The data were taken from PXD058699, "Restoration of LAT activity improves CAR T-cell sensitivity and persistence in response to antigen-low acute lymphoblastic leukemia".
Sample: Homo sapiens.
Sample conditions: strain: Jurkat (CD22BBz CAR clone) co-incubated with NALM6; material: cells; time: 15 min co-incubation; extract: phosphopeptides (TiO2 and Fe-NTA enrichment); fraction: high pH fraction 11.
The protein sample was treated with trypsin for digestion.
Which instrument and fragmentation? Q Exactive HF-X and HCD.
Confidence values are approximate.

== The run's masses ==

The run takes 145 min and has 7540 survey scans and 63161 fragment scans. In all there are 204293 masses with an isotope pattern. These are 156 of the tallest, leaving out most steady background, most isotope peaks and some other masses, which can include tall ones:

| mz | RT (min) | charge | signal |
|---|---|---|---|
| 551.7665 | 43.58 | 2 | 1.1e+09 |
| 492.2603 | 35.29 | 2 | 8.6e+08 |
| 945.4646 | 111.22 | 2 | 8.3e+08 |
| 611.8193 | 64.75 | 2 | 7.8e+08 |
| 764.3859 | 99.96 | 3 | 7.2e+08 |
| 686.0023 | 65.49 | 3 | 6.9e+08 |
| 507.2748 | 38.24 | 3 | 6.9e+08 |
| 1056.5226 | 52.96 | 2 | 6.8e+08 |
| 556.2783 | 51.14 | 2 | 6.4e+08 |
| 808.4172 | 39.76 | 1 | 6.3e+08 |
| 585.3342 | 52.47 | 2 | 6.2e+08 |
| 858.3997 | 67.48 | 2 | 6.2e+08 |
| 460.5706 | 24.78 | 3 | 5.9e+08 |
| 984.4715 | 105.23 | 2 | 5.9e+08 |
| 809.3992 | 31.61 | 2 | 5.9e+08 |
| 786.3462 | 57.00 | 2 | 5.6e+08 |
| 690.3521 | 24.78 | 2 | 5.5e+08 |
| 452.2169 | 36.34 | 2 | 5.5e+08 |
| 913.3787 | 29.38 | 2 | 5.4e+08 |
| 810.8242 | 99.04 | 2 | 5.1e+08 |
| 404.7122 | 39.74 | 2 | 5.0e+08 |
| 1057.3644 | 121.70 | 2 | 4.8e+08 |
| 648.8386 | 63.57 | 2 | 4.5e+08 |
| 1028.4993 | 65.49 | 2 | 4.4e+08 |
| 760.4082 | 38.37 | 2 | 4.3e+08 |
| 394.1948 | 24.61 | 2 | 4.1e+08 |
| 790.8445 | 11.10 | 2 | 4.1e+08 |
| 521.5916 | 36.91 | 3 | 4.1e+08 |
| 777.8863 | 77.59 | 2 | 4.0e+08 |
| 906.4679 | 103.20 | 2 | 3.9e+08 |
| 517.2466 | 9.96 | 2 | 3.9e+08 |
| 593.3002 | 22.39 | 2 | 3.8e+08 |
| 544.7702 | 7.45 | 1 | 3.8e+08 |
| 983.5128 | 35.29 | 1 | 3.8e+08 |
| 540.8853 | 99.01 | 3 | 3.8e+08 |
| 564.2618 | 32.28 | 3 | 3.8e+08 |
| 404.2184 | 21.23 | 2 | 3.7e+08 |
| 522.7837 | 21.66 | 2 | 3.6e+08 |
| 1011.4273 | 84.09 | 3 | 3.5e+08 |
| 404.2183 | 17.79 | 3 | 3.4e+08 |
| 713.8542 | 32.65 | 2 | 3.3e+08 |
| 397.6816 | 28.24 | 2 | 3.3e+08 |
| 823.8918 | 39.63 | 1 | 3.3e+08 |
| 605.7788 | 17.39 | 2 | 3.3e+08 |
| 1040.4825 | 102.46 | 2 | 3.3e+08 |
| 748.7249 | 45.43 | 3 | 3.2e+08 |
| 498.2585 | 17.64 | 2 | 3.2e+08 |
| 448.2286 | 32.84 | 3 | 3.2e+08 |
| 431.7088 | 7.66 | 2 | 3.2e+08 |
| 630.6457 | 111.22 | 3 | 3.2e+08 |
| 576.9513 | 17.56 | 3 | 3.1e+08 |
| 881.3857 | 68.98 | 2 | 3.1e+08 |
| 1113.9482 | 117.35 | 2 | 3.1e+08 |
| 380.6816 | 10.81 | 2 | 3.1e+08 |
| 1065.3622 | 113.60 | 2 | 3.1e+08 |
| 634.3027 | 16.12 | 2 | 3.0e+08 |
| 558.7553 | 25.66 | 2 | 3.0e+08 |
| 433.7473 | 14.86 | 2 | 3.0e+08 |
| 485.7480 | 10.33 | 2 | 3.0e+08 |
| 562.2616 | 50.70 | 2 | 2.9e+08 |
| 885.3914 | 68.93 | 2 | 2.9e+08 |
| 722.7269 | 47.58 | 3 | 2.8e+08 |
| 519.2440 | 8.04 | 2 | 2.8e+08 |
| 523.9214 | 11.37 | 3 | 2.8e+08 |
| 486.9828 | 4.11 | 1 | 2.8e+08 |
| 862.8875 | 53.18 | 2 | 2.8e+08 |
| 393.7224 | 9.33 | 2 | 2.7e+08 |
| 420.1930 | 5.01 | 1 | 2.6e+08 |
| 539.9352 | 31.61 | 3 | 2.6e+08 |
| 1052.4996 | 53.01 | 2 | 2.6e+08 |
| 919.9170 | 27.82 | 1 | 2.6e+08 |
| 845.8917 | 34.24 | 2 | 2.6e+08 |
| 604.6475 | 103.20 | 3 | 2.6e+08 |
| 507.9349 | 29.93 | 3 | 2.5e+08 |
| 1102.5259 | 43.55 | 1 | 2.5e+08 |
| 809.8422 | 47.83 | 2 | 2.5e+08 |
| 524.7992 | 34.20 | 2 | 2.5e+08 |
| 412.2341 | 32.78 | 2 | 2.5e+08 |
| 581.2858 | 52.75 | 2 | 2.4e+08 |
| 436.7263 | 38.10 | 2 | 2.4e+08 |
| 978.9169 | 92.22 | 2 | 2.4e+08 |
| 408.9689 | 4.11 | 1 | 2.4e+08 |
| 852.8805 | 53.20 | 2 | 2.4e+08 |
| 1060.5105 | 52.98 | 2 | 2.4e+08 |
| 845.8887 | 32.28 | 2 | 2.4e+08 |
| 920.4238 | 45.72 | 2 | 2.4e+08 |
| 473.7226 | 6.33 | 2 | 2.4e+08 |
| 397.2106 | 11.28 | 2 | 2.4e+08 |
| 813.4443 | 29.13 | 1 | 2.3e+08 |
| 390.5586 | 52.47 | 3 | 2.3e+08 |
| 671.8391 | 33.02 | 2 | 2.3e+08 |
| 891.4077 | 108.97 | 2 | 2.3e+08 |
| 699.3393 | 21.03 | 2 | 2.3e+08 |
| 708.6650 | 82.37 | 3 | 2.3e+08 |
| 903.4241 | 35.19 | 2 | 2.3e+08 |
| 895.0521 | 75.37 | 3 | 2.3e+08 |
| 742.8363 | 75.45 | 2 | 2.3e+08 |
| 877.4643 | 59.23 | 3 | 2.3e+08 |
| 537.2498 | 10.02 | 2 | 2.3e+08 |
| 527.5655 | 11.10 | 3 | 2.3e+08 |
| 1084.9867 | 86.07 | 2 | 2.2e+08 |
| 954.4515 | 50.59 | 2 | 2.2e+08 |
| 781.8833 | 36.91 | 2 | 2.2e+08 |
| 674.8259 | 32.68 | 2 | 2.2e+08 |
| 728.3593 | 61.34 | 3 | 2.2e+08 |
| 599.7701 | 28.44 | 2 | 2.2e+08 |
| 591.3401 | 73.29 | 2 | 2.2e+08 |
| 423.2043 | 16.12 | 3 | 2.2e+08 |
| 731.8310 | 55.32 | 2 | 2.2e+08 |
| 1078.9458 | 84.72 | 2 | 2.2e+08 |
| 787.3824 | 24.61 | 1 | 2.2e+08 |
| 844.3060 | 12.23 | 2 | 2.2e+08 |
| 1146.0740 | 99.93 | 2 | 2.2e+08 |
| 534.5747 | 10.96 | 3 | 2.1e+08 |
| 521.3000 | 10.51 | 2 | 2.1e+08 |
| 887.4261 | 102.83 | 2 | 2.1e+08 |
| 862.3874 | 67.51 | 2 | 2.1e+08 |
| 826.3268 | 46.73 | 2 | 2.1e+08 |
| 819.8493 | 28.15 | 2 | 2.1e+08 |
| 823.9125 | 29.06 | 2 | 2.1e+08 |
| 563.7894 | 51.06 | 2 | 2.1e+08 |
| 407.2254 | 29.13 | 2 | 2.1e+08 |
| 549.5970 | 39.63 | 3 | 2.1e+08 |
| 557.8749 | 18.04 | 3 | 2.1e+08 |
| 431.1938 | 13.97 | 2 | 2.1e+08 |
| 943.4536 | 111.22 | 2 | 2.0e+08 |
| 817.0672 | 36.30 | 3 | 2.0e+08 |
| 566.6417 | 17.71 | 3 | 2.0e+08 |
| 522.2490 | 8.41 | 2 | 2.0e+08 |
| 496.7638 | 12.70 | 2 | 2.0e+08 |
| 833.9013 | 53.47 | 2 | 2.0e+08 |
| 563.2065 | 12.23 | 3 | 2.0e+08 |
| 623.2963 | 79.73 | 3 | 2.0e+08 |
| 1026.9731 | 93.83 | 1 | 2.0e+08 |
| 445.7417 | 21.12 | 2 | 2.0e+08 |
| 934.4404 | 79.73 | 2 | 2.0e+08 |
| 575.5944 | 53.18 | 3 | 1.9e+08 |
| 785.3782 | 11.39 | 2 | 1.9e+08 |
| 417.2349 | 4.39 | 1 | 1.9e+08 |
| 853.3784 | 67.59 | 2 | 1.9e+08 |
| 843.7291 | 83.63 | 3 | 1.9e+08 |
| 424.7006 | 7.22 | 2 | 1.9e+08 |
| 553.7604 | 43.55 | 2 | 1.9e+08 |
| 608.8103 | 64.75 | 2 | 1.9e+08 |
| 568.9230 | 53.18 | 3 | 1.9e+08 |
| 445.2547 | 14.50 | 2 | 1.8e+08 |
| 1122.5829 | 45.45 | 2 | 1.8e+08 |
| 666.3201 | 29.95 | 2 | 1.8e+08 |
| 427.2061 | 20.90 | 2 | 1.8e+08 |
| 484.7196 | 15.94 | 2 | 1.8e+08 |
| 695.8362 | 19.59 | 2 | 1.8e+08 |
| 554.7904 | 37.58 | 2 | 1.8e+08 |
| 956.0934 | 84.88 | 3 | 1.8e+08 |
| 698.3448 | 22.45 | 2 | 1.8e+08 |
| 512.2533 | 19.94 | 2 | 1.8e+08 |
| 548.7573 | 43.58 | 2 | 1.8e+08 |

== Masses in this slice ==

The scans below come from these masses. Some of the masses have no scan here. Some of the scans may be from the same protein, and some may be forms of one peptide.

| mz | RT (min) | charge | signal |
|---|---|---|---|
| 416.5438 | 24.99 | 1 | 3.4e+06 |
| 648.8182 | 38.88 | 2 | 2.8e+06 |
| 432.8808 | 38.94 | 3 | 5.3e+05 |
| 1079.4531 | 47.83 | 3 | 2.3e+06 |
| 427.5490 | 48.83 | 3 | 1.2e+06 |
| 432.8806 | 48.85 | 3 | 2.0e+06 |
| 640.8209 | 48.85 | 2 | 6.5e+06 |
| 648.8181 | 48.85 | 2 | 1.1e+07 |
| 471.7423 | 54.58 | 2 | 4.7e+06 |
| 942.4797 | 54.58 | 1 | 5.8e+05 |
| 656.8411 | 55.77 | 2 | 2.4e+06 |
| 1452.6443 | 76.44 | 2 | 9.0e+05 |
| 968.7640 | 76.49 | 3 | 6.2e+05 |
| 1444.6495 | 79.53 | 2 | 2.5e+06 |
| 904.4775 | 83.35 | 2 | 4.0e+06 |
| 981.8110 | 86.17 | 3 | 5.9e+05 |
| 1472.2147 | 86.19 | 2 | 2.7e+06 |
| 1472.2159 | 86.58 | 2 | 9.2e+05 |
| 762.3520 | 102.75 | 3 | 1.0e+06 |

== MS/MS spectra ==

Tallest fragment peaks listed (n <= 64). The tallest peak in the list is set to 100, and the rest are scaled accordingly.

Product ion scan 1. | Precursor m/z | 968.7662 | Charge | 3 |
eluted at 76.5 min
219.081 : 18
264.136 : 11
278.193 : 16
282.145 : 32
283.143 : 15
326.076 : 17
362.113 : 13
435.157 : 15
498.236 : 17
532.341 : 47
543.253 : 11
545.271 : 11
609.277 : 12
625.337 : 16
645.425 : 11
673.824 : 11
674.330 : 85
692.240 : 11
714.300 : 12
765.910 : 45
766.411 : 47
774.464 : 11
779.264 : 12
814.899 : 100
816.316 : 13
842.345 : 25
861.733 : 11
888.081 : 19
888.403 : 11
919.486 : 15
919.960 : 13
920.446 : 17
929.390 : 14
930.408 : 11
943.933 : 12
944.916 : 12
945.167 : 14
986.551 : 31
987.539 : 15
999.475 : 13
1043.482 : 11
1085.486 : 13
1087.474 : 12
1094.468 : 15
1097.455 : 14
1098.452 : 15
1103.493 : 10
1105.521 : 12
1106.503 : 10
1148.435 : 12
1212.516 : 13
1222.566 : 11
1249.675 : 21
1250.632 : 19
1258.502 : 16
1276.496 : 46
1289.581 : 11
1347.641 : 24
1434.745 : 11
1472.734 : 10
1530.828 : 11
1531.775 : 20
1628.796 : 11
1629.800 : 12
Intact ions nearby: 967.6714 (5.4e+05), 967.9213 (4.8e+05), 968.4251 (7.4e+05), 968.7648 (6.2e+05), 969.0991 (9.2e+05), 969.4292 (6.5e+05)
Candidates:
* M(ox)AESPC(cam)SPSGQQPPSPPS(ph)PDELPANVK(+4) | 90%
Protein: Protein scribble homolog (SCRIB, Q14160)
Fragment ions: 814.899 = y15++, 674.330 = y12++, 766.411 = y15-H3PO4++ isotope, 532.341 = y5, 1276.496 = b12, 765.910 = y15-H3PO4++, 282.145 = PPS internal, 986.551 = y9, 1347.641 = y12, 1249.675 = y12-H3PO4, 219.081 = b2, 498.236 = PSGQQ internal, 625.337 = y12-H3PO4++, 1258.502 = b12-H2O, 283.143 = PAN internal, 435.157 = b4, 362.113 = PPS(ph) internal, 1629.800 = y15 isotope, 779.264 = b7, 1148.435 = b11, 1530.828 = y15-H3PO4, 264.136 = PPS-H2O internal, 774.464 = y7, 1628.796 = y15, 692.240 = b6, 645.425 = y6

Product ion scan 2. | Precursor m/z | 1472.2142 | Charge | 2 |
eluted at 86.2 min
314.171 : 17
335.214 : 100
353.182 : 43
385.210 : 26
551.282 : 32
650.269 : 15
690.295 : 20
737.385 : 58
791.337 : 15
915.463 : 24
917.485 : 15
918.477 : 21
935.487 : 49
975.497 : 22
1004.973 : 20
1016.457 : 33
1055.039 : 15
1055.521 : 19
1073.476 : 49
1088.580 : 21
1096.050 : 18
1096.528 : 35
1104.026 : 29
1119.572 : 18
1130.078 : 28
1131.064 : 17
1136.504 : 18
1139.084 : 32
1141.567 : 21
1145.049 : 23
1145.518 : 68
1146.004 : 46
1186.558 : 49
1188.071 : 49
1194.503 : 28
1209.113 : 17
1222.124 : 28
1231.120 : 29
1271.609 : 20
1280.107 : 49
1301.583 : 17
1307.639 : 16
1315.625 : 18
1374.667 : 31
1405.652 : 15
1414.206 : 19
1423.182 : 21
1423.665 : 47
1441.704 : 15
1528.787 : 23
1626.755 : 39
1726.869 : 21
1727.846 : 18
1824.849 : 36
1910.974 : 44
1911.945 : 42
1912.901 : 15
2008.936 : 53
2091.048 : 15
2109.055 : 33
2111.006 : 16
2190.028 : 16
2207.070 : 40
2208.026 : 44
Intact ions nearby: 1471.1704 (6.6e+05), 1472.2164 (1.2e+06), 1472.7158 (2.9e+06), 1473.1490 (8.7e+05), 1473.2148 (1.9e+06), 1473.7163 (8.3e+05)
Candidates:
* LAEAPSPAPTPSPTPVEDLGPQTSTS(ph)PGR(+6) | 85%
* LAEAPSPAPTPSPTPVEDLGPQTS(ph)TSPGR(+6) | 5%
Protein: Protein scribble homolog (SCRIB, Q14160)
Fragment ions, assuming the first: 335.214 = y3, 737.385 = b8, 2008.936 = y19, 1188.071 = y23++, 1073.476 = y10, 935.487 = b10, 1186.558 = y11, 1280.107 = y25++, 1910.974 = y19-H3PO4, 353.182 = APSP internal, 1626.755 = y15, 1824.849 = y17, 1016.457 = y9, 2109.055 = y21-H3PO4, 1139.084 = y23-H3PO4++, 551.282 = b6-H2O, 1104.026 = y21++, 1231.120 = y25-H3PO4++, 385.210 = b4, 1528.787 = y15-H3PO4, 975.497 = y10-H3PO4, 1726.869 = y17-H3PO4, 1088.580 = y11-H3PO4, 918.477 = y9-H3PO4, 1271.609 = y25-NH3++, 1004.973 = y19++, 690.295 = y6, 1119.572 = b12, 1315.625 = y26++, 1301.583 = y12, 314.171 = b3, 2190.028 = y21-NH3, 1055.039 = y21-H3PO4++, 917.485 = b10-H2O, 791.337 = y7

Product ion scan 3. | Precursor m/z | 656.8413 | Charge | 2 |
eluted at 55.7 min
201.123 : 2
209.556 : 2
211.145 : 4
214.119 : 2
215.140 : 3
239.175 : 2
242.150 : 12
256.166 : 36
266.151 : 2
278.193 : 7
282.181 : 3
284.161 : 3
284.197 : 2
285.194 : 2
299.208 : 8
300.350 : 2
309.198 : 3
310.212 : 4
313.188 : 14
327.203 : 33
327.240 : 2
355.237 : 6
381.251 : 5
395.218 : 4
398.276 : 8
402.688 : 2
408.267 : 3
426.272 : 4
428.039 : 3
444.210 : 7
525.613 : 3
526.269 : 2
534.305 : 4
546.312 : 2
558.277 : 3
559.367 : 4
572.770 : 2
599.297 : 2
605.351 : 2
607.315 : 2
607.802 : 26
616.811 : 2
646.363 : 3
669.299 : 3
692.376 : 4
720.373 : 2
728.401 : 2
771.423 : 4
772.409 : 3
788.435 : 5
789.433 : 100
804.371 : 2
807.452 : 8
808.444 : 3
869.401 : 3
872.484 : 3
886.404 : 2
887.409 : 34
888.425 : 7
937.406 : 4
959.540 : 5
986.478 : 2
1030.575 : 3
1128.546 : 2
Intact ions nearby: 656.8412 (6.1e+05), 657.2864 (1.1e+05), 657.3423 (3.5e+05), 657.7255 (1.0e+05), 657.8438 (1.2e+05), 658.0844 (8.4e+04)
Candidates:
* ALAAVPSAGS(ph)VQR(+6) | 80%
* ALAAVPS(ph)AGSVQR(+6) | 15%
Protein: Protein scribble homolog (SCRIB, Q14160)
Fragment ions, assuming the first: 789.433 = y8-H3PO4, 256.166 = b3, 887.409 = y8, 327.203 = b4, 242.150 = AAV internal, 299.208 = a4, 398.276 = a5, 444.210 = y8++, 355.237 = LAAV internal, 959.540 = y10-H3PO4, 395.218 = y8-H3PO4++, 426.272 = b5, 692.376 = y7-H3PO4, 534.305 = y5-H3PO4, 1030.575 = y11-H3PO4, 869.401 = y8-H2O, 309.198 = y2, 284.161 = VPS internal, 408.267 = y3, 605.351 = y6-H3PO4, 986.478 = y9, 1128.546 = y11, 266.151 = VPS-H2O internal

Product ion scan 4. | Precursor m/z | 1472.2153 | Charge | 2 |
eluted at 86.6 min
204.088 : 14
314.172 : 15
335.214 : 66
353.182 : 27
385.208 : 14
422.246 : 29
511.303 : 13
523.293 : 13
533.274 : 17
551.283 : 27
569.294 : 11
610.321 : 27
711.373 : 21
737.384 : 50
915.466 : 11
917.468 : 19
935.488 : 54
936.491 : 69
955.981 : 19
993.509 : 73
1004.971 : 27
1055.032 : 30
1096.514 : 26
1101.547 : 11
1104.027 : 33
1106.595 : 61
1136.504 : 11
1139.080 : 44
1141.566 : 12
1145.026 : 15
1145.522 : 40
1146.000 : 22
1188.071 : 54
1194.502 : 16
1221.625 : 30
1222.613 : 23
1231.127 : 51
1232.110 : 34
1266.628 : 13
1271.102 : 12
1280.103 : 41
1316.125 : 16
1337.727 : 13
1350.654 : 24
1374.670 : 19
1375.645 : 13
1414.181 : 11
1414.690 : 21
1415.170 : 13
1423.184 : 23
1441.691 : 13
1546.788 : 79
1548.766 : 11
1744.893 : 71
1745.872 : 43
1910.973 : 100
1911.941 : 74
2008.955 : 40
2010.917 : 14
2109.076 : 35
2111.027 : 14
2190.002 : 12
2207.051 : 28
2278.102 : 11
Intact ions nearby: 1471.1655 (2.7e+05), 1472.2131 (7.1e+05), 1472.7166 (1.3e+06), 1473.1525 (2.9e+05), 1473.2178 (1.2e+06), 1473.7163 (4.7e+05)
Same precursor as scan 2 and at about the same time. A modification may sit on another residue here, which would move the fragments between the two sites. Shared peaks include that scan's b8, b10, y3, y19, y19++, y21++, y23++ and y25++.
Candidates:
* LAEAPSPAPTPS(ph)PTPVEDLGPQTSTSPGR(+6) | 75%
* LAEAPSPAPTPSPT(ph)PVEDLGPQTSTSPGR(+6) | 20%
Protein: Protein scribble homolog (SCRIB, Q14160)
Fragment ions, assuming the first: 1910.973 = y19-H3PO4, 1546.788 = y15, 993.509 = y10, 1744.893 = y17, 936.491 = y9, 335.214 = y3, 1106.595 = y11, 935.488 = b10, 1188.071 = y23++, 1231.127 = y25-H3PO4++, 737.384 = b8, 1139.080 = y23-H3PO4++, 1280.103 = y25++, 2008.955 = y19, 2109.076 = y21-H3PO4, 1104.027 = y21++, 1221.625 = y12, 1055.032 = y21-H3PO4++, 422.246 = y4, 2207.051 = y21, 1004.971 = y19++, 610.321 = y6, 353.182 = APSP internal, 551.283 = b6-H2O, 1350.654 = y13, 711.373 = y7, 955.981 = y19-H3PO4++, 917.468 = b10-H2O, 314.172 = b3, 385.208 = b4, 523.293 = y5, 1266.628 = y26-H3PO4++, 1271.102 = y25-H2O++, 2190.002 = y21-NH3, 2278.102 = y22, 1101.547 = b12-H3PO4, 569.294 = b6

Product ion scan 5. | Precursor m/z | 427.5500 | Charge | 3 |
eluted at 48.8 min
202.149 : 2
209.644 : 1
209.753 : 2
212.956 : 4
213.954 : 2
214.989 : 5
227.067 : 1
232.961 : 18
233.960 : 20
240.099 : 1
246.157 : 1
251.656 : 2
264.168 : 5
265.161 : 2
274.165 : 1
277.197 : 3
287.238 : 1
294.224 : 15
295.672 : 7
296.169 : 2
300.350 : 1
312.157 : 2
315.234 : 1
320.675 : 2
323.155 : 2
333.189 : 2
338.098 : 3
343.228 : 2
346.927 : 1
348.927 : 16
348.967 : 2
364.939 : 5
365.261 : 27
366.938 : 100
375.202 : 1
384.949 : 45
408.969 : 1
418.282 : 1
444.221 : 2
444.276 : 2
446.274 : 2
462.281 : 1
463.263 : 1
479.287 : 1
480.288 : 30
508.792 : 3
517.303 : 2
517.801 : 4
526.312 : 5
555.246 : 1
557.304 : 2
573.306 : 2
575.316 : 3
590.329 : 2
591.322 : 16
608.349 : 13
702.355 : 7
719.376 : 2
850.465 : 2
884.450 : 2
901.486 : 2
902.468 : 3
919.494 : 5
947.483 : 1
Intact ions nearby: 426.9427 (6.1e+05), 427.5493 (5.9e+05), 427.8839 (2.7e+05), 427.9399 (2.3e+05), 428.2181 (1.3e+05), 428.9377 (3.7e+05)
Candidates:
* MK(+4)S(ph)LEQDALR(+6) | 99%
Protein: Protein scribble homolog (SCRIB, Q14160)
Fragment ions: 480.288 = y4, 365.261 = y3, 591.322 = y5-NH3, 294.224 = y2, 608.349 = y5, 295.672 = y5-H2O++, 264.168 = b2, 526.312 = y9-H3PO4++, 919.494 = y8-H3PO4, 575.316 = b5-H3PO4, 277.197 = y2-NH3, 719.376 = y6-H2O, 333.189 = b3-H3PO4, 446.274 = b4-H3PO4, 462.281 = y4-H2O, 246.157 = b2-H2O, 463.263 = y4-NH3

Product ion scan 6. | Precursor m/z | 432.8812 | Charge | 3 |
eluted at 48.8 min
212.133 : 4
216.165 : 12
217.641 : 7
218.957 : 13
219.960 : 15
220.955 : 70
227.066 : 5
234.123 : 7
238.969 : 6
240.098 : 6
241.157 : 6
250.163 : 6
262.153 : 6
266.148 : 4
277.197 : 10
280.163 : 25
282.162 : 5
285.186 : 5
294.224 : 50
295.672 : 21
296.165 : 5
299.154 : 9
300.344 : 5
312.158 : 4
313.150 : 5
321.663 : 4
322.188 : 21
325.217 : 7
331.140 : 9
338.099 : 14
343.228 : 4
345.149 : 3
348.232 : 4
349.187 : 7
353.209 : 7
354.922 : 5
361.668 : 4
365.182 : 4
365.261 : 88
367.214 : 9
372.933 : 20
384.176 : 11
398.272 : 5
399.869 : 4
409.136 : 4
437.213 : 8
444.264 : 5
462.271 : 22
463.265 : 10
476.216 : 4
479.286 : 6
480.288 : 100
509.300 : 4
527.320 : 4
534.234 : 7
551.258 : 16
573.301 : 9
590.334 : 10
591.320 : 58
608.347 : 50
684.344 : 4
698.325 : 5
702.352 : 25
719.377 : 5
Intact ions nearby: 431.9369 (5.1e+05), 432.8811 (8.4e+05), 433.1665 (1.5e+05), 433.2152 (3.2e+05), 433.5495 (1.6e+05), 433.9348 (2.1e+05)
Relative to scan 5, this peptide measures about 15.99 Da heavier. Recurring here: that scan's y2, y3, y4 and y5. Moved by the same mass: scan 5's b2 to 280.163.
Candidates:
* M(ox)K(+4)S(ph)LEQDALR(+6) | 99%
Protein: Protein scribble homolog (SCRIB, Q14160)
Fragment ions: 480.288 = y4, 365.261 = y3, 294.224 = y2, 608.347 = y5, 280.163 = b2, 462.271 = b4-H3PO4, 295.672 = y5-H2O++, 216.165 = b2-CH4SO, 590.334 = y5-H2O, 277.197 = y2-NH3, 463.265 = y4-NH3, 349.187 = b3-H3PO4, 262.153 = b2-H2O, 719.377 = b6-H3PO4, 348.232 = y3-NH3, 345.149 = b5++

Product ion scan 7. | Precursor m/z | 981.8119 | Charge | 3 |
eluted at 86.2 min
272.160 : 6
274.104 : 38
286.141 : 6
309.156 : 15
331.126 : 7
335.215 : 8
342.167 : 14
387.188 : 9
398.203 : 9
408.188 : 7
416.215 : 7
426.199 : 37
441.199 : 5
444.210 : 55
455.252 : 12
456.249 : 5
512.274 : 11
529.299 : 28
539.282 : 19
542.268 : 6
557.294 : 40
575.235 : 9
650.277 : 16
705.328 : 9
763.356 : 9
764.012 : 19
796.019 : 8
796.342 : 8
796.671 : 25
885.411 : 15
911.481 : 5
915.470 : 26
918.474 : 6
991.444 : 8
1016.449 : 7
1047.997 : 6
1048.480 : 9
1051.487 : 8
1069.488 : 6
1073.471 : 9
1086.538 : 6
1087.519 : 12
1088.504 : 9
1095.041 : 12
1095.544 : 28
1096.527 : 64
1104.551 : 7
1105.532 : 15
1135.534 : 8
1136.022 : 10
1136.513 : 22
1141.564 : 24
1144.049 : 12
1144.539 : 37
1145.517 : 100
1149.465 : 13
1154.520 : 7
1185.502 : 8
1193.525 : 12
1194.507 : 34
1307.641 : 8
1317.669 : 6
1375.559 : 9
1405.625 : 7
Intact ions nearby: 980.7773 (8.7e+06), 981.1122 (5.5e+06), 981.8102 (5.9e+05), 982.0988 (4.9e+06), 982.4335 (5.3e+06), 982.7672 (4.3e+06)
Candidates:
* LAEAPSPAPTPSPTPVEDLGPQTSTS(ph)PGR(+6) | 20%
* LAEAPSPAPTPSPTPVEDLGPQTS(ph)TSPGR(+6) | 20%
* LAEAPSPAPTPSPTPVEDLGPQT(ph)STSPGR(+6) | 5%
* LAEAPSPAPTPSPTPVEDLGPQTST(ph)SPGR(+6) | 5%
Protein: Protein scribble homolog (SCRIB, Q14160), if the peptide is right
Fragment ions, assuming the first: 1073.471 = y10, 335.215 = y3, 1016.449 = y9, 1317.669 = b14, 918.474 = y9-H3PO4

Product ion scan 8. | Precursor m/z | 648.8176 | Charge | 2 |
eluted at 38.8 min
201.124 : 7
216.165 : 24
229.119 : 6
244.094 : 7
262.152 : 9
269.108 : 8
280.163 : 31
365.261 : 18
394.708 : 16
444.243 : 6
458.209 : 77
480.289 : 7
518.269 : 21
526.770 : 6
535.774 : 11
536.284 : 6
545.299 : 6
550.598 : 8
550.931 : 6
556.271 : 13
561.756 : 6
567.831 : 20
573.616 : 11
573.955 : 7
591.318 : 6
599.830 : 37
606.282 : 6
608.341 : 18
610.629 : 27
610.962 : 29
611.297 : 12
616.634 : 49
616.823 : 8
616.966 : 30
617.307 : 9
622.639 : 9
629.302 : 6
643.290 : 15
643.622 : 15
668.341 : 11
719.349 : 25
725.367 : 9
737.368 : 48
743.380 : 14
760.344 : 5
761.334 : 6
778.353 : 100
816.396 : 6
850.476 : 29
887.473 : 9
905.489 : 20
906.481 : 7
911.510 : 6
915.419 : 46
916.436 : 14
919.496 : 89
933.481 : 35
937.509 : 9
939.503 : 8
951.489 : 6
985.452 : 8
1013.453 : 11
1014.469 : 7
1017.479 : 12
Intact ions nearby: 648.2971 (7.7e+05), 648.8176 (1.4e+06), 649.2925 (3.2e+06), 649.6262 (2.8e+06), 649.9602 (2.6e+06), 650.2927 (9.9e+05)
Same neutral mass as scan 6, at another charge, but 10 min earlier. The peaks in common include that scan's b2, y3 and y4.
Candidates:
* M(ox)K(+4)S(ph)LEQDALR(+6) | 99%
Protein: Protein scribble homolog (SCRIB, Q14160)
Fragment ions: 919.496 = y8-H3PO4, 599.830 = prec-H3PO4++, 280.163 = b2, 850.476 = y7, 216.165 = b2-CH4SO, 365.261 = y3, 1017.479 = y8, 262.152 = b2-H2O, 616.823 = prec-CH4SO++, 480.289 = y4, 591.318 = b5-H3PO4

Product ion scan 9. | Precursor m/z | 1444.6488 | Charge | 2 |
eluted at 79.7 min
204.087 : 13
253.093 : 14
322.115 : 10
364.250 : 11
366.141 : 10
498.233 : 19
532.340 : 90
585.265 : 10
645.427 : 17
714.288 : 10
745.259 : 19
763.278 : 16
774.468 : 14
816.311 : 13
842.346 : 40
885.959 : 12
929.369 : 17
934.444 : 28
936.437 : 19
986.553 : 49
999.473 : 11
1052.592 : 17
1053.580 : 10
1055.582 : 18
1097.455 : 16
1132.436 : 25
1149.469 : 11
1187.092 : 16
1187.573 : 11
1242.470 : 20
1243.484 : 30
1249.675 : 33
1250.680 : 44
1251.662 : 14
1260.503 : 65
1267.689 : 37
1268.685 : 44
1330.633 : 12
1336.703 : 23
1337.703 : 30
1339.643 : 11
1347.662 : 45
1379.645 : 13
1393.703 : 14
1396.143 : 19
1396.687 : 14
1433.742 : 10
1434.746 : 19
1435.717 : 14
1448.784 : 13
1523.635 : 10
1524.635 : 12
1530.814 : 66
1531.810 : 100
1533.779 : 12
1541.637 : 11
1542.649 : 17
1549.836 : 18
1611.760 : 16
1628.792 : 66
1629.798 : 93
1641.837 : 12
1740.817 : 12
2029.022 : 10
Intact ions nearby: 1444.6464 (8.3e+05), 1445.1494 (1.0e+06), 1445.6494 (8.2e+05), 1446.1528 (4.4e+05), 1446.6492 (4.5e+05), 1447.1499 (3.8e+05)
Relative to scan 1, this peptide measures about 15.99 Da lighter. The peaks in common include scan 1's y5, y6, y7, y9, y12 and y15. Moved by the same mass: scan 1's b7 to 763.278, b11 to 1132.436, b12 to 1260.503.
Candidates:
* MAESPC(cam)SPSGQQPPSPPS(ph)PDELPANVK(+4) | 85%
* MAESPC(cam)SPSGQQPPS(ph)PPSPDELPANVK(+4) | 5%
Protein: Protein scribble homolog (SCRIB, Q14160)
Fragment ions, assuming the first: 1531.810 = y15-H3PO4 isotope, 1629.798 = y15 isotope, 532.340 = y5, 1628.792 = y15, 1530.814 = y15-H3PO4, 1260.503 = b12, 986.553 = y9, 1347.662 = y12, 1250.680 = y12-H3PO4 isotope, 1249.675 = y12-H3PO4, 1337.703 = y13-H3PO4 isotope, 1243.484 = b12-NH3, 934.444 = y17-NH3++, 1132.436 = b11, 1336.703 = y13-H3PO4, 498.233 = PSGQQ internal, 1542.649 = b15 isotope, 645.427 = y6, 763.278 = b7, 1611.760 = y15-NH3, 774.468 = y7, 1524.635 = b15-H2O isotope, 1330.633 = y12-NH3, 364.250 = y3, 1541.637 = b15, 1523.635 = b15-H2O

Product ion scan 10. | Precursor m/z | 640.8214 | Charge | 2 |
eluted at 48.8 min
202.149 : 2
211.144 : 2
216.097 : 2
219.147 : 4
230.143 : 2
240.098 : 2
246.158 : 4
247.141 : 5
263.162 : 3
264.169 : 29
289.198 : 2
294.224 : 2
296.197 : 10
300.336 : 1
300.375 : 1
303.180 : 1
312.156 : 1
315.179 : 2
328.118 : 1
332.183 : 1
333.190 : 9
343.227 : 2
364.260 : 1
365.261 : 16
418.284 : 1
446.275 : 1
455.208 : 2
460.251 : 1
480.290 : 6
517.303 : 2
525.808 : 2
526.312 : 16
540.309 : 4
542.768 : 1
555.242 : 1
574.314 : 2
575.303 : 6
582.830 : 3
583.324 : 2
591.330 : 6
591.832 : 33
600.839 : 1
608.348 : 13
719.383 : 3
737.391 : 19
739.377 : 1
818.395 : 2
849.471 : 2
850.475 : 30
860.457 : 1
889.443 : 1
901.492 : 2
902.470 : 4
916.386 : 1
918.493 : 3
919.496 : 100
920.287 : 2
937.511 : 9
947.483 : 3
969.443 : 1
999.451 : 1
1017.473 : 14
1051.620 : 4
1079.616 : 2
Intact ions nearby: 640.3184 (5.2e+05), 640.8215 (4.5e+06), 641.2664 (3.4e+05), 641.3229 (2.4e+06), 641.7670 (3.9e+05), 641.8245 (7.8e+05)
Same neutral mass as scan 5, at another charge and at about the same time. The peaks in common include that scan's b2, y2, y3, y4 and y5.
Candidates:
* MK(+4)S(ph)LEQDALR(+6) | 99%
Protein: Protein scribble homolog (SCRIB, Q14160)
Fragment ions: 919.496 = y8-H3PO4, 591.832 = prec-H3PO4++, 850.475 = y7, 264.169 = b2, 737.391 = y6, 526.312 = y9-H3PO4++, 365.261 = y3, 1017.473 = y8, 608.348 = y5, 333.190 = b3-H3PO4, 575.303 = y9++, 480.290 = y4, 247.141 = b2-NH3, 1051.620 = y9-H3PO4, 246.158 = b2-H2O, 719.383 = y6-H2O, 294.224 = y2, 889.443 = b8-H3PO4, 916.386 = b7, 460.251 = y8-H3PO4++, 446.275 = b4-H3PO4

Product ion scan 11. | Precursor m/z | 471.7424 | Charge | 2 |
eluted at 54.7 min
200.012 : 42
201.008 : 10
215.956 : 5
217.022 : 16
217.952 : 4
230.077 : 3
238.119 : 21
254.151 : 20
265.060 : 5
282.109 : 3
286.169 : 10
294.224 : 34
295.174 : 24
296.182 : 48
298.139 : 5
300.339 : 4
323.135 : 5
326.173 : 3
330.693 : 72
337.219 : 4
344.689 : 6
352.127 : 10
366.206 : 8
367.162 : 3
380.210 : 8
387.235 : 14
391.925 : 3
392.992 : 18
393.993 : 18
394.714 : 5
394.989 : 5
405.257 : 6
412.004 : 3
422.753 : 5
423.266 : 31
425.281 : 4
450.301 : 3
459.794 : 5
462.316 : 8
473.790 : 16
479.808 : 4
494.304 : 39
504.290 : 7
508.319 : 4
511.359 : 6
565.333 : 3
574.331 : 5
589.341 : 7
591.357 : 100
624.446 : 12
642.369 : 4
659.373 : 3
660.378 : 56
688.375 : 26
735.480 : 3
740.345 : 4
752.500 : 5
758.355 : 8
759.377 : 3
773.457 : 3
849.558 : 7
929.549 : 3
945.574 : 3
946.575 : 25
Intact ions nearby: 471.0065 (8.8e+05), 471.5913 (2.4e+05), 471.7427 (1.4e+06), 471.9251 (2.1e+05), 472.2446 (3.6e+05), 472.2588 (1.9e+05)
Candidates:
* ALS(ph)PAELR(+6) | 99%
Protein: Protein scribble homolog (SCRIB, Q14160)
Fragment ions: 591.357 = y5, 330.693 = y6-H3PO4++, 660.378 = y6-H3PO4, 296.182 = y5++, 494.304 = y4, 294.224 = y2, 423.266 = y3, 254.151 = b3-H3PO4, 387.235 = y7-H3PO4++, 352.127 = b3, 758.355 = y6, 405.257 = y3-H2O, 422.753 = prec-H3PO4++, 574.331 = y5-NH3, 265.060 = S(ph)P internal, 298.139 = PAE internal, 740.345 = y6-H2O, 773.457 = y7-H3PO4

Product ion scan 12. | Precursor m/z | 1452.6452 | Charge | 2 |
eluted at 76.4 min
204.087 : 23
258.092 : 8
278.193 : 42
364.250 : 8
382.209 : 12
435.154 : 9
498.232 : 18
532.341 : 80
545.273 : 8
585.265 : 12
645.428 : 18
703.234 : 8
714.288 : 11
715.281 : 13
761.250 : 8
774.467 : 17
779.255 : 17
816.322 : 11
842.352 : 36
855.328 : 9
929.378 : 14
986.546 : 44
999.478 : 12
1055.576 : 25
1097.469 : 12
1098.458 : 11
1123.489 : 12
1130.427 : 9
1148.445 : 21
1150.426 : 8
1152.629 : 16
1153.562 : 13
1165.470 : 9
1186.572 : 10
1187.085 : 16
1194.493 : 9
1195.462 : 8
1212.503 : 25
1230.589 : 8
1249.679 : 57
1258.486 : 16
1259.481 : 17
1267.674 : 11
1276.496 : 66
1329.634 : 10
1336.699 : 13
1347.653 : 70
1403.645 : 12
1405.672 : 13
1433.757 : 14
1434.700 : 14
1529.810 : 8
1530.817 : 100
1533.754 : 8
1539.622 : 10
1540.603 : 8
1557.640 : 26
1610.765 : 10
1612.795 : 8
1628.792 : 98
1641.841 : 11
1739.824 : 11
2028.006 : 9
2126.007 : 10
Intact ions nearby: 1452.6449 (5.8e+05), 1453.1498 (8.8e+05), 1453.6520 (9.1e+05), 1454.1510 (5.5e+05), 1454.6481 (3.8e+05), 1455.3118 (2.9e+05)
Same neutral mass as scan 1, at another charge and at about the same time. Recurring here: scan 1's b11, b12, y5, y6, y7, y9, y12 and y15.
Candidates:
* M(ox)AESPC(cam)SPSGQQPPSPPS(ph)PDELPANVK(+4) | 99%
Protein: Protein scribble homolog (SCRIB, Q14160)
Fragment ions: 1530.817 = y15-H3PO4, 1628.792 = y15, 532.341 = y5, 1347.653 = y12, 1276.496 = b12, 1249.679 = y12-H3PO4, 986.546 = y9, 1557.640 = b15, 1212.503 = b12-CH4SO, 1055.576 = y10-H3PO4, 1148.445 = b11, 498.232 = PSGQQ internal, 645.428 = y6, 1259.481 = b12-NH3, 774.467 = y7, 1258.486 = b12-H2O, 1152.629 = y11-H3PO4, 1434.700 = y13, 1433.757 = y14-H3PO4, 1336.699 = y13-H3PO4, 1153.562 = y10, 1403.645 = prec-H3PO4++, 382.209 = PANV internal, 1739.824 = y16-NH3, 2126.007 = y20, 1539.622 = b15-H2O, 1329.634 = y12-H2O, 1186.572 = y23-H3PO4++, 1610.765 = y15-H2O, 1130.427 = b11-H2O, 435.154 = b4, 2028.006 = y20-H3PO4, 364.250 = y3, 1540.603 = b15-NH3, 258.092 = PC(cam) internal, 703.234 = PPS(ph)PDE internal, 761.250 = b7-H2O

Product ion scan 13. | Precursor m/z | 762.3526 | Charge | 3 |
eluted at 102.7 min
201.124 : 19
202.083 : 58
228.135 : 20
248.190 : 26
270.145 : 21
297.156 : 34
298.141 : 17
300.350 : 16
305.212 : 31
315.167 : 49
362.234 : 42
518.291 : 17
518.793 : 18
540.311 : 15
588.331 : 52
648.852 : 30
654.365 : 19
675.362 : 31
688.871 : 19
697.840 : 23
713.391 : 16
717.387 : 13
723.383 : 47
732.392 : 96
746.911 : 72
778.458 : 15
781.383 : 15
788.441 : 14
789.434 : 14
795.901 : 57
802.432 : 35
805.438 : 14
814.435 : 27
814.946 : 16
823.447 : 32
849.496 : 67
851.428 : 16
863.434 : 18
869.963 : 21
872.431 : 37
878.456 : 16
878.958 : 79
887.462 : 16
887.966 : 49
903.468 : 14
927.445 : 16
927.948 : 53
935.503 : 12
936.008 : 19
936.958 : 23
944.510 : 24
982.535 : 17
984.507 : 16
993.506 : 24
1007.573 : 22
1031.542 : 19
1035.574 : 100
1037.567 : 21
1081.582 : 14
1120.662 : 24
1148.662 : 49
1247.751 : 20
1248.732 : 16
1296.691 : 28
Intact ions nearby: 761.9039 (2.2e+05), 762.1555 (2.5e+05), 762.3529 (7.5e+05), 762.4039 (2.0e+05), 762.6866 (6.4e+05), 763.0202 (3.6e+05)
Candidates:
* NSLES(ph)ISS(ph)IDR(+6)ELSPEGPGK(+4) | 80%
* NSLES(ph)IS(ph)SIDR(+6)ELSPEGPGK(+4) | 15%
Protein: Protein scribble homolog (SCRIB, Q14160)
Fragment ions, assuming the first: 732.392 = y14-H3PO4++, 202.083 = b2, 588.331 = y6, 315.167 = b3, 362.234 = y4, 872.431 = y16-H3PO4++, 297.156 = b3-H2O, 675.362 = y7, 305.212 = y3, 993.506 = y18-H3PO4++, 936.958 = y17-H3PO4++, 654.365 = y12++, 688.871 = y13-H3PO4++, 298.141 = b3-NH3, 781.383 = y14++, 540.311 = y10++, 788.441 = y8

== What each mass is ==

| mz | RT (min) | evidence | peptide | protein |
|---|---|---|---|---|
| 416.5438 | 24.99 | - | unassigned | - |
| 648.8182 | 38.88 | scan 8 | M(ox)K(+4)S(ph)LEQDALR(+6) | SCRIB |
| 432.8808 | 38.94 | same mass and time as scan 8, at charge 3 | M(ox)K(+4)S(ph)LEQDALR(+6) | SCRIB |
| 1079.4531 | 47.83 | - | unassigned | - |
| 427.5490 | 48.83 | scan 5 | MK(+4)S(ph)LEQDALR(+6) | SCRIB |
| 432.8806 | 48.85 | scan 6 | M(ox)K(+4)S(ph)LEQDALR(+6) | SCRIB |
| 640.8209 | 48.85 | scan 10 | MK(+4)S(ph)LEQDALR(+6) | SCRIB |
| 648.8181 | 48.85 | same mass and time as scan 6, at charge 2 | M(ox)K(+4)S(ph)LEQDALR(+6) | SCRIB |
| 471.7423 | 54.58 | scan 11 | ALS(ph)PAELR(+6) | SCRIB |
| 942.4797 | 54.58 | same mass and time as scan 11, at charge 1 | ALS(ph)PAELR(+6) | SCRIB |
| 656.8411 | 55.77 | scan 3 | ALAAVPSAGS(ph)VQR(+6) (site uncertain) | SCRIB |
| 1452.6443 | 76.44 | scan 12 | M(ox)AESPC(cam)SPSGQQPPSPPS(ph)PDELPANVK(+4) | SCRIB |
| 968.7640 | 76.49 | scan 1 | M(ox)AESPC(cam)SPSGQQPPSPPS(ph)PDELPANVK(+4) | SCRIB |
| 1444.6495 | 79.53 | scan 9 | MAESPC(cam)SPSGQQPPSPPS(ph)PDELPANVK(+4) (site uncertain) | SCRIB |
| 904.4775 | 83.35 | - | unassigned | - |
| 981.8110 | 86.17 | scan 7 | LAEAPSPAPTPSPTPVEDLGPQTSTS(ph)PGR(+6) (only a guess) | SCRIB, if the peptide is right |
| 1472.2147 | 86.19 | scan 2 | LAEAPSPAPTPSPTPVEDLGPQTSTS(ph)PGR(+6) (site uncertain) | SCRIB |
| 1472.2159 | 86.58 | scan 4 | LAEAPSPAPTPS(ph)PTPVEDLGPQTSTSPGR(+6) (site uncertain) | SCRIB |
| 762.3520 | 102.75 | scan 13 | NSLES(ph)ISS(ph)IDR(+6)ELSPEGPGK(+4) (site uncertain) | SCRIB |

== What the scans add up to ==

- Scans 1, 2, 3, 4, 5, 6, 8, 9, 10, 11, 12 and 13: 6 peptides of Protein scribble homolog (SCRIB, Q14160). These scans cover residues 1219-1238, 1270-1282, 1292-1318, 1484-1491, 1506-1515 and 1536-1564 of its 1655 residues. Scan 7 may belong here too.